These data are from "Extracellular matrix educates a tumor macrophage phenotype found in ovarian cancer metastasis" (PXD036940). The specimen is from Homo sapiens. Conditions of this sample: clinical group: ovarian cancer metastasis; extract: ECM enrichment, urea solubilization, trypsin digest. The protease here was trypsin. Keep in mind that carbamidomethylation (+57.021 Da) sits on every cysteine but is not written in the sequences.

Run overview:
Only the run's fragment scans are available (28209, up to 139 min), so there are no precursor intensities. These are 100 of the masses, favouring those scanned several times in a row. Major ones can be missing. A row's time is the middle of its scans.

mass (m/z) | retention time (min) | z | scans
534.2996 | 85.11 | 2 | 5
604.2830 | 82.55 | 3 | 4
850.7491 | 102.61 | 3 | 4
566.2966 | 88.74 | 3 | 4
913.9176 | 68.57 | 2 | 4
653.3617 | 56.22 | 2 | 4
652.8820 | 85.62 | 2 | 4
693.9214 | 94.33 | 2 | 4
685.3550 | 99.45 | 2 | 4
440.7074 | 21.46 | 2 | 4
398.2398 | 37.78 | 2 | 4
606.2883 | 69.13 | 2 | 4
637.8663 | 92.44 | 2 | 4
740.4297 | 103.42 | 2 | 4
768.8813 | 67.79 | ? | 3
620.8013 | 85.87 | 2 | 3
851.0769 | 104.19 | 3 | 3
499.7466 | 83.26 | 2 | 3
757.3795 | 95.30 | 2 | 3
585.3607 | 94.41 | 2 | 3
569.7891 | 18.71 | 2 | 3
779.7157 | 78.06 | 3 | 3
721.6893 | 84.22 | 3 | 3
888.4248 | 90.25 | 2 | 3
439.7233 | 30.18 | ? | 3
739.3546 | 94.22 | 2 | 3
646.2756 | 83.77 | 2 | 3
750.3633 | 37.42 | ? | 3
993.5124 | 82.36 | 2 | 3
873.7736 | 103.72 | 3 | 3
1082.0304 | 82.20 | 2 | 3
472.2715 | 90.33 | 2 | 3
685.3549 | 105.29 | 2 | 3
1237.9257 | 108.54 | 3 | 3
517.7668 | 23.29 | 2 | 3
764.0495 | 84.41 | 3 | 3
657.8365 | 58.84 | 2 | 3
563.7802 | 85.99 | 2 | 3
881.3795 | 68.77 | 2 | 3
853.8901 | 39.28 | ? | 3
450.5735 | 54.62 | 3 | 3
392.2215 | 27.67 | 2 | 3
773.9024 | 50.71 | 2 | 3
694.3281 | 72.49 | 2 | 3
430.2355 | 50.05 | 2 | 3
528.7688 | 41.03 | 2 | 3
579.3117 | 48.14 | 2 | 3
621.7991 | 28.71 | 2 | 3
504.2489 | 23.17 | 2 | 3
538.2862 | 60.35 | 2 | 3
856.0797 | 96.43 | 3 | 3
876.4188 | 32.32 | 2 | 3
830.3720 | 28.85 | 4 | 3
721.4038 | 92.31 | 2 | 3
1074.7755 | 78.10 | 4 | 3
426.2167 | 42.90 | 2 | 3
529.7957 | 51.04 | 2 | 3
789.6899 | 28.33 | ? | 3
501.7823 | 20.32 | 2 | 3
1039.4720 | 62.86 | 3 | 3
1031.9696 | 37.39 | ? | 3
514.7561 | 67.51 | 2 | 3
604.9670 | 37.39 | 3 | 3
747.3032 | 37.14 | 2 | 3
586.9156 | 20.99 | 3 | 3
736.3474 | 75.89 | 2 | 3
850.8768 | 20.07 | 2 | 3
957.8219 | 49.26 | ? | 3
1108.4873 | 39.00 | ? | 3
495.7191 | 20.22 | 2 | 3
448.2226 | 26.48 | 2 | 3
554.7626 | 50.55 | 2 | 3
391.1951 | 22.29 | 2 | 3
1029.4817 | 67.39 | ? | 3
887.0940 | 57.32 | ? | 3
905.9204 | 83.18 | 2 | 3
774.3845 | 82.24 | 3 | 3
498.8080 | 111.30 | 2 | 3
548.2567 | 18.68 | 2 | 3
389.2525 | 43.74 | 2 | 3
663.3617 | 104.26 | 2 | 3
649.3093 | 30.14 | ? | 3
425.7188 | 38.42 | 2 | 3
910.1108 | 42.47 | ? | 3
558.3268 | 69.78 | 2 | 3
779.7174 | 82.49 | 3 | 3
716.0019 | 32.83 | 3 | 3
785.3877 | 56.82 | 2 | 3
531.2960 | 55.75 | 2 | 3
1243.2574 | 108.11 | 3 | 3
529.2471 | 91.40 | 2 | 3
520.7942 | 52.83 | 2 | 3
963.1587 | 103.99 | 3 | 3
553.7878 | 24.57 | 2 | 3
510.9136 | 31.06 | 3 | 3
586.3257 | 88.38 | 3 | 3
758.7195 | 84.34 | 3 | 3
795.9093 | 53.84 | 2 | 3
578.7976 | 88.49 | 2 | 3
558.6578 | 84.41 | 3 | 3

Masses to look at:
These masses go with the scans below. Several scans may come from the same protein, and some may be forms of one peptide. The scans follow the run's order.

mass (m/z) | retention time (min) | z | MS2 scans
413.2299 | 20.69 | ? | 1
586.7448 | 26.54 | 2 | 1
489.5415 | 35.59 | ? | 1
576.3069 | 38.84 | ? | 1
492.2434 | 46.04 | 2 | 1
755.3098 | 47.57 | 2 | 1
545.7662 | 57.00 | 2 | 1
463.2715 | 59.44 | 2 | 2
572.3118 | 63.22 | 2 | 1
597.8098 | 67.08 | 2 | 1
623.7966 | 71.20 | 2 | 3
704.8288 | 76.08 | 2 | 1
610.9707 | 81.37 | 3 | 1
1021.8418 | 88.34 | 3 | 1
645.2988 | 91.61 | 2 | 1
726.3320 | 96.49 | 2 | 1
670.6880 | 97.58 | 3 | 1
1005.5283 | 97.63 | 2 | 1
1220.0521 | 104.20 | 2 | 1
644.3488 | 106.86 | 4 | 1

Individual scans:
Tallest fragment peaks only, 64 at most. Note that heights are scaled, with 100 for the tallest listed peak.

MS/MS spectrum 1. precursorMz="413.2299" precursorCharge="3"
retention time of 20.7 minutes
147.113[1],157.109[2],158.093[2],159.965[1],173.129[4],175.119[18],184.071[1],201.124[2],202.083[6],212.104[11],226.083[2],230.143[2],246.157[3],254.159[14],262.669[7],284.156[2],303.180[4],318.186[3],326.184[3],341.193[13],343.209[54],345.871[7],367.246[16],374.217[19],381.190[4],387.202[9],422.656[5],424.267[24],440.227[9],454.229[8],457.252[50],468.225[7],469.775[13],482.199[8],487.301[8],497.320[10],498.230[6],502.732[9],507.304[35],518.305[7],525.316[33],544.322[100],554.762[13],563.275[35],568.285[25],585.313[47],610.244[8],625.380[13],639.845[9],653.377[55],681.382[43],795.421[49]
Explained peaks: 175.119 -> y(1), 246.157 -> y(2), 343.209 -> y(3), 457.252 -> y(4), 585.313 -> y(5), 254.159 -> b(2), 367.246 -> b(3), 424.267 -> b(4), 525.316 -> b(5), 653.377 -> b(6), 157.109 -> y(1)-H2O, 158.093 -> y(1)-NH3, 326.184 -> y(3)-NH3, 440.227 -> y(4)-NH3, 568.285 -> y(5)-NH3, 507.304 -> b(5)-H2O, 318.186 -> b(6)-H2O++, 497.320 -> a(5), 625.380 -> a(6), 212.104 -> int(NP)
Proposed peptide: RPLGTQQNPAR
Est. probability: 0.99
Source protein: Collagen alpha-1(V) chain (COL5A1, P20908)
Likely interfering peptide: LSNENHGIAQR (3+), giving 201.124 -> b(2), 303.180 -> y(2), 374.217 -> y(3), 487.301 -> y(4), 544.322 -> y(5), 681.382 -> y(6), 795.421 -> y(7)

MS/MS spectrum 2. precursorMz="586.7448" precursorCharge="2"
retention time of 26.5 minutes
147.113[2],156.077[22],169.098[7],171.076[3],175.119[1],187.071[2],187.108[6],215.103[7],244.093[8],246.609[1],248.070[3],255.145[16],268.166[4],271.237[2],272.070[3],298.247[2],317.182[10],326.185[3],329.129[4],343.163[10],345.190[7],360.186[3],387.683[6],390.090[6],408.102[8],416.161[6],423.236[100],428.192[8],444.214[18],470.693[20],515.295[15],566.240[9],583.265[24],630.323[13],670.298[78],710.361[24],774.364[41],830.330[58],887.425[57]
Explained peaks: 156.077 -> y(1), 255.145 -> y(2), 326.185 -> y(3), 423.236 -> y(4), 583.265 -> y(5), 670.298 -> y(6), 830.330 -> y(7), 215.103 -> b(2), 343.163 -> b(3), 470.693 -> y(8)-H2O++, 187.108 -> a(2), 169.098 -> int(PA), 244.093 -> int(DQ), 248.070 -> int(CS), 268.166 -> int(PAV), 329.129 -> int(CPA), 390.090 -> int(CSC-H2O), 408.102 -> int(CSC), 416.161 -> int(SCPA)
Proposed peptide: VDQCSCPAVH
Est. probability: 0.99
Source protein: Somatomedin-B and thrombospondin type-1 domain-containing protein (SBSPON, Q8IVN8)

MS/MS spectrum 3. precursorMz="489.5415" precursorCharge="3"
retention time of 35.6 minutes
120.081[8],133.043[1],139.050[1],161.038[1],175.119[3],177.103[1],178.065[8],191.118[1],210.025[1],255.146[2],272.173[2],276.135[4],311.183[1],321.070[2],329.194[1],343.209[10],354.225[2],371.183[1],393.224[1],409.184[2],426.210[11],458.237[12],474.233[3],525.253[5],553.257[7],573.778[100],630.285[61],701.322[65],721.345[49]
Explained peaks: 175.119 -> y(1), 393.224 -> y(3), 553.257 -> y(4), 721.345 -> y(6), 525.253 -> y(9)++, 573.778 -> y(10)++, 321.070 -> b(2), 133.043 -> a(1), 311.183 -> int(PGR), 426.210 -> int(PGRD), 120.081 -> immonium F
Proposed peptide: CCPGRDPACFAR
Est. probability: 0.99
Source protein: Somatomedin-B and thrombospondin type-1 domain-containing protein (SBSPON, Q8IVN8)

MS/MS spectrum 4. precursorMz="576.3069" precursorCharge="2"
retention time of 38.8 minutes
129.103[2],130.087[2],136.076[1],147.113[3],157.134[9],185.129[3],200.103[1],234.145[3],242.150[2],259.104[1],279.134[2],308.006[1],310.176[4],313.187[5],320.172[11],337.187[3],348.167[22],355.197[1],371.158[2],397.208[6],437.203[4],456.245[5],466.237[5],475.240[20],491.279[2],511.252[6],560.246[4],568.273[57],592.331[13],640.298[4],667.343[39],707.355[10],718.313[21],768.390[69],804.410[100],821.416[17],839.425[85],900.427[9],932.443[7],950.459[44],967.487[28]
Explained peaks: 147.113 -> y(1), 310.176 -> y(2), 397.208 -> y(3), 511.252 -> y(4), 568.273 -> y(5), 667.343 -> y(6), 768.390 -> y(7), 839.425 -> y(8), 967.487 -> y(9), 185.129 -> b(2), 313.187 -> b(3), 129.103 -> y(1)-H2O, 130.087 -> y(1)-NH3, 821.416 -> y(8)-H2O, 950.459 -> y(9)-NH3, 475.240 -> y(9)-H2O++, 157.134 -> a(2), 200.103 -> int(QA), 242.150 -> int(LQ), 259.104 -> int(GNS), 136.076 -> immonium Y
Proposed peptide: ALQATVGNSYK
Est. probability: 0.99
Source protein: Lysosome-associated membrane glycoprotein 1 (LAMP1, P11279)

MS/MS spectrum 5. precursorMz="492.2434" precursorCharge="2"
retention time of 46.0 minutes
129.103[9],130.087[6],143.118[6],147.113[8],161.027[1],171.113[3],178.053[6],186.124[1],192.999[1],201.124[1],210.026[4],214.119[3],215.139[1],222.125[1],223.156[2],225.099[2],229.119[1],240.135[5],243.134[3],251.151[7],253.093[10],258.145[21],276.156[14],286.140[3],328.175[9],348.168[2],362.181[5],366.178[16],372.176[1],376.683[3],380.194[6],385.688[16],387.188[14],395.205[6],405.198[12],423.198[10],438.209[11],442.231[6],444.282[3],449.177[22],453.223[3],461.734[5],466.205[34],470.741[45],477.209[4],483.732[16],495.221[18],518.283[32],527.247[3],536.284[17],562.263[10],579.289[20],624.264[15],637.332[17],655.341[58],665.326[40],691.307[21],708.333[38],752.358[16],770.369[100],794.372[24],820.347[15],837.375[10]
Explained peaks: 147.113 -> y(1), 276.156 -> y(2), 405.198 -> y(3), 518.283 -> y(4), 655.341 -> y(5), 328.175 -> y(5)++, 770.369 -> y(6), 385.688 -> y(6)++, 442.231 -> y(7)++, 214.119 -> b(2), 466.205 -> b(4), 579.289 -> b(5), 708.333 -> b(6), 837.375 -> b(7), 129.103 -> y(1)-H2O, 130.087 -> y(1)-NH3, 258.145 -> y(2)-H2O, 387.188 -> y(3)-H2O, 637.332 -> y(5)-H2O, 752.358 -> y(6)-H2O, 376.683 -> y(6)-H2O++, 186.124 -> a(2), 438.209 -> a(4), 483.732 -> precursor-NH3++, 201.124 -> int(LD-CO), 215.139 -> int(LE-CO), 223.156 -> int(HL-CO), 225.099 -> int(DH-CO), 229.119 -> int(LD), 243.134 -> int(LE), 251.151 -> int(HL), 253.093 -> int(DH), 362.181 -> int(HLE-H2O), 366.178 -> int(LDH), 372.176 -> int(LEE), 380.194 -> int(HLE), 495.221 -> int(DHLE)
Proposed peptide: (carb)-GLDHLEEK
Est. probability: 0.90
Source protein: Perilipin-1 (PLIN1, O60240)

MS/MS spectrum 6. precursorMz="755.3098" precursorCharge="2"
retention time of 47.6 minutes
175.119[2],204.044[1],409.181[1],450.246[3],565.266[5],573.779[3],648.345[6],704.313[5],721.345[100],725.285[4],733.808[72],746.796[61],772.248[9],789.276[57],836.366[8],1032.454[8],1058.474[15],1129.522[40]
Explained peaks: 175.119 -> y(1), 721.345 -> y(6), 836.366 -> y(7), 573.779 -> y(10)++, 204.044 -> b(1), 789.276 -> b(6), 704.313 -> y(6)-NH3, 1129.522 -> y(10)-NH3, 565.266 -> y(10)-NH3++, 772.248 -> b(6)-NH3, 746.796 -> precursor-NH3++
Proposed peptide: (carb)-CCPGRDPACFAR
Est. probability: 0.40
Source protein: Somatomedin-B and thrombospondin type-1 domain-containing protein (SBSPON, Q8IVN8), if the peptide is right

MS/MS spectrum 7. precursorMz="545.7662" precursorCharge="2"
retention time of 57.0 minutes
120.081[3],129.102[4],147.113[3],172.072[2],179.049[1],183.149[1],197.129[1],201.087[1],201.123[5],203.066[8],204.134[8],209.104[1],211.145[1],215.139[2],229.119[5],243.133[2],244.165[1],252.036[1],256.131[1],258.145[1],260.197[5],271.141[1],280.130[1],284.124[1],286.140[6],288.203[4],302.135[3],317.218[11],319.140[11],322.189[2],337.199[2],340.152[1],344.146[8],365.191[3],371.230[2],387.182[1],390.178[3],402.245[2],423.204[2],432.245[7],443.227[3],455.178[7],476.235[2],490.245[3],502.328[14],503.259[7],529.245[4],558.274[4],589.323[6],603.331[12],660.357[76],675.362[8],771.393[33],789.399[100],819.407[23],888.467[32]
Explained peaks: 147.113 -> y(1), 204.134 -> y(2), 317.218 -> y(3), 432.245 -> y(4), 660.357 -> y(6), 789.399 -> y(7), 888.467 -> y(8), 203.066 -> b(2), 302.135 -> b(3), 129.102 -> y(1)-H2O, 771.393 -> y(7)-H2O, 284.124 -> b(3)-H2O, 201.123 -> int(VE-CO), 215.139 -> int(EL-CO), 229.119 -> int(VE), 243.133 -> int(EL), 286.140 -> int(DLG), 344.146 -> int(DVE)
Proposed peptide: SDVELDDLGK
Est. probability: 0.99
Source protein: Protein disulfide-isomerase A6 (PDIA6, Q15084)

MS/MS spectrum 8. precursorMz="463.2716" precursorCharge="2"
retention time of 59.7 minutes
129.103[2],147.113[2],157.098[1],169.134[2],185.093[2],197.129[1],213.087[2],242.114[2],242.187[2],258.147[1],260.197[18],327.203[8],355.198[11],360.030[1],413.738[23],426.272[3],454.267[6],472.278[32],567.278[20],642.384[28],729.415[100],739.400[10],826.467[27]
Explained peaks: 147.113 -> y(1), 260.197 -> y(2), 472.278 -> y(4), 642.384 -> y(6), 729.415 -> y(7), 826.467 -> y(8), 413.738 -> y(8)++, 197.129 -> b(2), 454.267 -> b(5), 129.103 -> y(1)-H2O, 242.187 -> y(2)-H2O, 169.134 -> a(2), 426.272 -> a(5), 157.098 -> int(PS-CO), 185.093 -> int(PS), 213.087 -> int(PD), 242.114 -> int(PSG), 258.147 -> int(SGL), 355.198 -> int(PSGL), 567.278 -> int(PSGLPD)
Proposed peptide: VPSGLPDLK
Est. probability: 0.99
Source protein: Biglycan (BGN, P21810)

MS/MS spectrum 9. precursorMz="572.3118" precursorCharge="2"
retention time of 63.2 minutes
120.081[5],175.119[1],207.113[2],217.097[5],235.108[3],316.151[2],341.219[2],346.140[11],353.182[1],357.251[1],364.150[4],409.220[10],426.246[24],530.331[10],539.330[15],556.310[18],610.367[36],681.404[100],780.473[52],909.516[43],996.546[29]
Explained peaks: 175.119 -> y(1), 426.246 -> y(4), 539.330 -> y(5), 610.367 -> y(6), 681.404 -> y(7), 780.473 -> y(8), 909.516 -> y(9), 996.546 -> y(10), 235.108 -> b(2), 364.150 -> b(3), 409.220 -> y(4)-NH3, 217.097 -> b(2)-H2O, 346.140 -> b(3)-H2O, 207.113 -> a(2), 316.151 -> int(SEV), 120.081 -> immonium F
Proposed peptide: FSEVAALPGPR
Est. probability: 0.99
Source protein: Perilipin-1 (PLIN1, O60240)

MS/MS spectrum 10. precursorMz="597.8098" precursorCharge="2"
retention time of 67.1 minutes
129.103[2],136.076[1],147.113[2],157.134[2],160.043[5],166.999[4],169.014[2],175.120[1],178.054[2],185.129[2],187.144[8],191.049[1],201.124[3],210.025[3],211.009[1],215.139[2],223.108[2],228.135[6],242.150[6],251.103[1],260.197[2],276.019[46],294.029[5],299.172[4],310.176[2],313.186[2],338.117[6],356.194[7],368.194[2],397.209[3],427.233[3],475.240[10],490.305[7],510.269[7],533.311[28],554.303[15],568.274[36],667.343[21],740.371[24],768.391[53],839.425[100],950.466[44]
Compared with scan 4, this peptide measures about 43.01 Da heavier. Recurring here: scan 4's y(1), y(2), y(3), y(5), y(6), y(7) and y(8). Moved by the same mass: that scan's b(2) to 228.135, b(3) to 356.194.
Explained peaks: 147.113 -> y(1), 310.176 -> y(2), 397.209 -> y(3), 568.274 -> y(5), 667.343 -> y(6), 768.391 -> y(7), 839.425 -> y(8), 228.135 -> b(2), 356.194 -> b(3), 427.233 -> b(4), 129.103 -> y(1)-H2O, 950.466 -> y(9)-NH3, 475.240 -> y(9)-H2O++, 510.269 -> b(5)-H2O, 201.124 -> int(TV), 223.108 -> int(SY-CO), 242.150 -> int(LQ), 251.103 -> int(SY), 313.186 -> int(LQA), 136.076 -> immonium Y
Proposed peptide: (carb)-ALQATVGNSYK
Est. probability: 0.90
Source protein: Lysosome-associated membrane glycoprotein 1 (LAMP1, P11279)

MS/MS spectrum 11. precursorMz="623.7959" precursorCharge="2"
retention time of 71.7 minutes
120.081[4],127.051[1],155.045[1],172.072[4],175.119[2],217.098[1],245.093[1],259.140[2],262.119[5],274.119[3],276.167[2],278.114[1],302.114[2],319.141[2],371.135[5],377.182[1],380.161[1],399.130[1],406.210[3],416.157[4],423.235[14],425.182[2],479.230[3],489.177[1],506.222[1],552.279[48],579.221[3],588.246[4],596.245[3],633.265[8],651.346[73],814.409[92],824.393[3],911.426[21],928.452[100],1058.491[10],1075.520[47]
Explained peaks: 175.119 -> y(1), 276.167 -> y(2), 423.235 -> y(3), 552.279 -> y(4), 651.346 -> y(5), 814.409 -> y(6), 928.452 -> y(7), 1075.520 -> y(8), 172.072 -> b(2), 319.141 -> b(3), 596.245 -> b(5), 259.140 -> y(2)-NH3, 406.210 -> y(3)-NH3, 911.426 -> y(7)-NH3, 1058.491 -> y(8)-NH3, 155.045 -> b(2)-NH3, 302.114 -> b(3)-NH3, 416.157 -> b(4)-NH3, 579.221 -> b(5)-NH3, 262.119 -> int(NF), 278.114 -> int(NY), 377.182 -> int(NYV), 425.182 -> int(FNY), 506.222 -> int(NYVE), 120.081 -> immonium F
Proposed peptide: GNFNYVEFTR
Est. probability: 0.99
Source protein: Myosin regulatory light polypeptide 9 (MYL9, P24844)

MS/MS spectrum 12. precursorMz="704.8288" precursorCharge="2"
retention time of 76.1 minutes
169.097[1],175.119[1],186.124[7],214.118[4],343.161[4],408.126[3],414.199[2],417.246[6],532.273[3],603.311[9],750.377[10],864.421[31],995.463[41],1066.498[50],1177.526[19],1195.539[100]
Explained peaks: 175.119 -> y(1), 417.246 -> y(3), 532.273 -> y(4), 603.311 -> y(5), 750.377 -> y(6), 864.421 -> y(7), 995.463 -> y(8), 1066.498 -> y(9), 1195.539 -> y(10), 214.118 -> b(2), 343.161 -> b(3), 414.199 -> b(4), 1177.526 -> y(10)-H2O, 186.124 -> a(2)
Proposed peptide: NVEAMNFADIER
Est. probability: 0.99
Source protein: Dihydrolipoyllysine-residue succinyltransferase component of 2-oxoglutarate dehydrogenase complex, mitochondrial (DLST, P36957)

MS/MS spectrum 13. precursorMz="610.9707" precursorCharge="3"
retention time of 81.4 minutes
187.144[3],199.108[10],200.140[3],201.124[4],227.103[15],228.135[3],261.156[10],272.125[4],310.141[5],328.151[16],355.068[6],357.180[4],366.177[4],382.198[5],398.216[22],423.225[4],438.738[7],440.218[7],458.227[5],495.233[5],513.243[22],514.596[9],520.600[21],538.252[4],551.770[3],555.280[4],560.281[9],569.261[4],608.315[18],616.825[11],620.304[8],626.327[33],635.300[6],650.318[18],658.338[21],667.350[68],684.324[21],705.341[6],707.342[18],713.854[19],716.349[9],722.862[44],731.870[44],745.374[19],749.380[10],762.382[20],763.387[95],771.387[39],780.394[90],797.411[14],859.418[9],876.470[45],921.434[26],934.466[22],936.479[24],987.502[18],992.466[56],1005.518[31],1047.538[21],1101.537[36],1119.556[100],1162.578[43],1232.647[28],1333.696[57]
Explained peaks: 261.156 -> y(2), 398.216 -> y(3), 513.243 -> y(4), 626.327 -> y(5), 763.387 -> y(6), 382.198 -> y(6)++, 876.470 -> y(7), 438.738 -> y(7)++, 1005.518 -> y(8), 1119.556 -> y(9), 560.281 -> y(9)++, 1232.647 -> y(10), 616.825 -> y(10)++, 1333.696 -> y(11), 667.350 -> y(11)++, 731.870 -> y(12)++, 780.394 -> y(13)++, 520.600 -> y(13)+++, 272.125 -> b(2), 495.233 -> y(4)-H2O, 608.315 -> y(5)-H2O, 745.374 -> y(6)-H2O, 987.502 -> y(8)-H2O, 1101.537 -> y(9)-H2O, 551.770 -> y(9)-NH3++, 658.338 -> y(11)-H2O++, 722.862 -> y(12)-H2O++, 771.387 -> y(13)-H2O++, 199.108 -> int(PE-CO), 200.140 -> int(LN-CO), 227.103 -> int(PE), 228.135 -> int(LN), 310.141 -> int(PET-H2O), 328.151 -> int(PET), 357.180 -> int(LNE), 366.177 -> int(HLD), 458.227 -> int(ETLN), 555.280 -> int(PETLN), 684.324 -> int(PETLNE)
Proposed peptide: (carb)-DLPETLNELHLDHNK
Est. probability: 0.85
Source protein: Biglycan (BGN, P21810)

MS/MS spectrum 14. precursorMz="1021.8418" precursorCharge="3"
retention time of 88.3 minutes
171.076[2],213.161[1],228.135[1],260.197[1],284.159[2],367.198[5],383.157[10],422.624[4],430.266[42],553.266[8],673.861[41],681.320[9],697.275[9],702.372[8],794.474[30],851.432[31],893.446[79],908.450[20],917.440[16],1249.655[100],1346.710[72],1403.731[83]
Explained peaks: 260.197 -> y(2), 430.266 -> y(4), 794.474 -> y(8), 1249.655 -> y(13), 1346.710 -> y(14), 673.861 -> y(14)++, 1403.731 -> y(15), 702.372 -> y(15)++, 893.446 -> y(19)++, 284.159 -> b(3), 851.432 -> b(9), 908.450 -> b(10), 171.076 -> int(P(ox)G), 367.198 -> int(P(ox)GPV), 383.157 -> int(P(ox)GPD), 553.266 -> int(P(ox)GPVGE)
Proposed peptide: GIP(ox)GPVGEQGLP(ox)GSP(ox)GPDGPP(ox)GPMGPPGLP(ox)GLK
Est. probability: 0.30
Close rivals: GIP(ox)GPVGEQGLP(ox)GSP(ox)GPDGPPGPM(ox)GPPGLP(ox)GLK (confidence 0.05)
Source protein: Collagen alpha-1(V) chain (COL5A1, P20908), if the peptide is right

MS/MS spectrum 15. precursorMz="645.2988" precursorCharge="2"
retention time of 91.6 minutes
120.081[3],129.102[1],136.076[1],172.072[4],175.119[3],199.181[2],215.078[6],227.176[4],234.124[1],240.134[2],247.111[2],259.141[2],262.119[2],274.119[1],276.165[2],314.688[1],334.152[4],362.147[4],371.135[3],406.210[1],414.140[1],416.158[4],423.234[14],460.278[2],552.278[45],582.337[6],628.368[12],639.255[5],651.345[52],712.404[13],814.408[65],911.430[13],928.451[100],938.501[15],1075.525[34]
Compared with scan 11, this peptide measures about 43.01 Da heavier. Shared peaks include that scan's y(1), y(2), y(3), y(4), y(5), y(6), y(7) and y(8). Shifted by that mass: that scan's b(2) to 215.078, b(3) to 362.147, b(5) to 639.255.
Explained peaks: 175.119 -> y(1), 276.165 -> y(2), 423.234 -> y(3), 552.278 -> y(4), 651.345 -> y(5), 814.408 -> y(6), 928.451 -> y(7), 1075.525 -> y(8), 215.078 -> b(2), 362.147 -> b(3), 639.255 -> b(5), 259.141 -> y(2)-NH3, 406.210 -> y(3)-NH3, 911.430 -> y(7)-NH3, 334.152 -> a(3), 234.124 -> int(NF-CO), 262.119 -> int(NF), 120.081 -> immonium F, 136.076 -> immonium Y
Proposed peptide: (carb)-GNFNYVEFTR
Est. probability: 0.90
Source protein: Myosin regulatory light polypeptide 9 (MYL9, P24844)

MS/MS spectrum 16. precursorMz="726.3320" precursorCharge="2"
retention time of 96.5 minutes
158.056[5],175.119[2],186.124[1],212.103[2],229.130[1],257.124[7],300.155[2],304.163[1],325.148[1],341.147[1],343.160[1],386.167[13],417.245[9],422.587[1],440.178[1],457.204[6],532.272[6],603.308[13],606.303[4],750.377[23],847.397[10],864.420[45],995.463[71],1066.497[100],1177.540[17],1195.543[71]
Against scan 12, this peptide measures about 43.01 Da heavier. Recurring here: scan 12's y(3), y(4), y(5), y(6), y(7), y(8), y(9) and y(10). Moved by the same mass: scan 12's b(2) to 257.124, b(3) to 386.167, b(4) to 457.204.
Explained peaks: 175.119 -> y(1), 304.163 -> y(2), 417.245 -> y(3), 532.272 -> y(4), 603.308 -> y(5), 750.377 -> y(6), 864.420 -> y(7), 995.463 -> y(8), 1066.497 -> y(9), 1195.543 -> y(10), 158.056 -> b(1), 257.124 -> b(2), 386.167 -> b(3), 457.204 -> b(4), 847.397 -> y(7)-NH3, 1177.540 -> y(10)-H2O, 440.178 -> b(4)-NH3, 229.130 -> a(2), 300.155 -> int(VEA)
Proposed peptide: (carb)-NVEAMNFADIER
Est. probability: 0.85
Source protein: Dihydrolipoyllysine-residue succinyltransferase component of 2-oxoglutarate dehydrogenase complex, mitochondrial (DLST, P36957)

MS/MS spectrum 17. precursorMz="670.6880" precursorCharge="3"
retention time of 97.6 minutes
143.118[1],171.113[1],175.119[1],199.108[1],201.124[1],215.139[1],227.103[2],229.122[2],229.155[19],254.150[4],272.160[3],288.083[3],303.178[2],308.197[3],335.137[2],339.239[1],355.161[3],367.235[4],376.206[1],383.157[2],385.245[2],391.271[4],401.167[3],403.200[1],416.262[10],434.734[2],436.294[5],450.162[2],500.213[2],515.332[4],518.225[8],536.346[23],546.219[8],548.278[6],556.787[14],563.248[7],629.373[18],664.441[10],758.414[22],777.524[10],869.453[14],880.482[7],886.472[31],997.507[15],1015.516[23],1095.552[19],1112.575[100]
Explained peaks: 175.119 -> y(1), 303.178 -> y(2), 416.262 -> y(3), 515.332 -> y(4), 629.373 -> y(5), 758.414 -> y(6), 886.472 -> y(7), 1015.516 -> y(8), 1112.575 -> y(9), 556.787 -> y(9)++, 171.113 -> b(2), 272.160 -> b(3), 385.245 -> b(4), 869.453 -> y(7)-NH3, 434.734 -> y(7)-H2O++, 997.507 -> y(8)-H2O, 1095.552 -> y(9)-NH3, 548.278 -> y(9)-NH3++, 254.150 -> b(3)-H2O, 367.235 -> b(4)-H2O, 880.482 -> b(9)-H2O, 143.118 -> a(2), 199.108 -> int(PE-CO), 215.139 -> int(LT), 227.103 -> int(PE), 288.083 -> int(DGD), 355.161 -> int(PEQ), 401.167 -> int(LDGD)
Proposed peptide: GLTLLDGDLPEQENVLQR
Est. probability: 0.99
Source protein: Perilipin-1 (PLIN1, O60240)

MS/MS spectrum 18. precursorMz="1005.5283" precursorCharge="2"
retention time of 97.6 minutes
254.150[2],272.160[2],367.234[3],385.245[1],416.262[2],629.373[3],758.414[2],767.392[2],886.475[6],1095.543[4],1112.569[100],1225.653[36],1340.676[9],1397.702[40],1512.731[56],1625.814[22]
Same neutral mass as scan 17, in a different charge state and at about the same time. Recurring here: scan 17's b(3), b(4), y(3), y(5), y(6), y(7) and y(9).
Explained peaks: 416.262 -> y(3), 629.373 -> y(5), 758.414 -> y(6), 886.475 -> y(7), 1112.569 -> y(9), 1225.653 -> y(10), 1340.676 -> y(11), 1397.702 -> y(12), 1512.731 -> y(13), 1625.814 -> y(14), 272.160 -> b(3), 385.245 -> b(4), 1095.543 -> y(9)-NH3, 254.150 -> b(3)-H2O, 367.234 -> b(4)-H2O, 767.392 -> b(8)-H2O
Proposed peptide: GLTLLDGDLPEQENVLQR
Est. probability: 0.99
Source protein: Perilipin-1 (PLIN1, O60240)

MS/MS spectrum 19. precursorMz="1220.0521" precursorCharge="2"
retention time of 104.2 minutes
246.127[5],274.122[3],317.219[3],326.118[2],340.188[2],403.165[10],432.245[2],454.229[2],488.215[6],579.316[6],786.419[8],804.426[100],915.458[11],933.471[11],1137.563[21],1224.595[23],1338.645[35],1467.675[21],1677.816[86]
Explained peaks: 317.219 -> y(3), 432.245 -> y(4), 579.316 -> y(5), 804.426 -> y(8), 933.471 -> y(9), 1137.563 -> y(11), 1224.595 -> y(12), 1338.645 -> y(13), 1467.675 -> y(14), 1677.816 -> y(16), 274.122 -> b(2), 403.165 -> b(3), 786.419 -> y(8)-H2O, 915.458 -> y(9)-H2O, 246.127 -> a(2), 340.188 -> int(PLE), 454.229 -> int(NPLE), 488.215 -> int(PGAFD)
Proposed peptide: CIEMGGNPLENSGFEPGAFDGLK
Est. probability: 0.99
Source protein: Biglycan (BGN, P21810)

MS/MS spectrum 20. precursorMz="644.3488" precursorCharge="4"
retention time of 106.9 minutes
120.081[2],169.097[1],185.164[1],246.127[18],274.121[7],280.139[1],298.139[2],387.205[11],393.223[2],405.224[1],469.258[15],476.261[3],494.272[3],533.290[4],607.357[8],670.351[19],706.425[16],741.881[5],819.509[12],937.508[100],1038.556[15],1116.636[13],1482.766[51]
Explained peaks: 533.290 -> y(5), 670.351 -> y(6), 937.508 -> y(9), 469.258 -> y(9)++, 1038.556 -> y(10), 1482.766 -> y(14), 741.881 -> y(14)++, 274.121 -> b(2), 387.205 -> b(3), 246.127 -> a(2), 169.097 -> int(PA), 280.139 -> int(AAH), 298.139 -> int(PAE), 393.223 -> int(LAAH), 405.224 -> int(PAVH), 476.261 -> int(PAVHA), 120.081 -> immonium F
Proposed peptide: CLLVTLAAHLPAEFTPAVHASLDK
Est. probability: 0.90
Source protein: Hemoglobin subunit alpha (HBA1, P69905) (or a close relative)

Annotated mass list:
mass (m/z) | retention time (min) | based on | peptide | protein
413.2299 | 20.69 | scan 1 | RPLGTQQNPAR | COL5A1
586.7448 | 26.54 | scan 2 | VDQCSCPAVH | SBSPON
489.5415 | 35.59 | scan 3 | CCPGRDPACFAR | SBSPON
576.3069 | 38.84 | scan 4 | ALQATVGNSYK | LAMP1
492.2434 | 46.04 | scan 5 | (carb)-GLDHLEEK | PLIN1
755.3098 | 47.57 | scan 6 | (carb)-CCPGRDPACFAR (only a guess) | SBSPON, if the peptide is right
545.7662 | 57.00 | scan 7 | SDVELDDLGK | PDIA6
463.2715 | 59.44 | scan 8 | VPSGLPDLK | BGN
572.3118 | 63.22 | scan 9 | FSEVAALPGPR | PLIN1
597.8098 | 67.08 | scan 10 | (carb)-ALQATVGNSYK | LAMP1
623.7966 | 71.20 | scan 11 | GNFNYVEFTR | MYL9
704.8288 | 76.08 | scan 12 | NVEAMNFADIER | DLST
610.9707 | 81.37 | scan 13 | (carb)-DLPETLNELHLDHNK | BGN
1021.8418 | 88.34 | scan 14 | GIP(ox)GPVGEQGLP(ox)GSP(ox)GPDGPP(ox)GPMGPPGLP(ox)GLK (only a guess) | COL5A1, if the peptide is right
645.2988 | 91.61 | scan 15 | (carb)-GNFNYVEFTR | MYL9
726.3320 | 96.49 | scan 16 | (carb)-NVEAMNFADIER | DLST
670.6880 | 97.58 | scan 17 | GLTLLDGDLPEQENVLQR | PLIN1
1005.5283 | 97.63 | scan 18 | GLTLLDGDLPEQENVLQR | PLIN1
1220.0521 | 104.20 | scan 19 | CIEMGGNPLENSGFEPGAFDGLK | BGN
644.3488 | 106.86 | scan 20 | CLLVTLAAHLPAEFTPAVHASLDK | HBA1 (or a close relative)

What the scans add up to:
- Scans 2 and 3: 2 peptides of Somatomedin-B and thrombospondin type-1 domain-containing protein (SBSPON, Q8IVN8). These scans cover residues 28-39 and 250-259 of its 264 residues. Scan 6 may belong here too.
- Scans 5, 9, 17 and 18: 3 peptides of Perilipin-1 (PLIN1, O60240). These scans cover residues 6-23, 94-101 and 319-329 of its 522 residues.
- Scans 8, 13 and 19: 3 peptides of Biglycan (BGN, P21810). These scans cover residues 187-209, 226-240 and 292-300 of its 368 residues.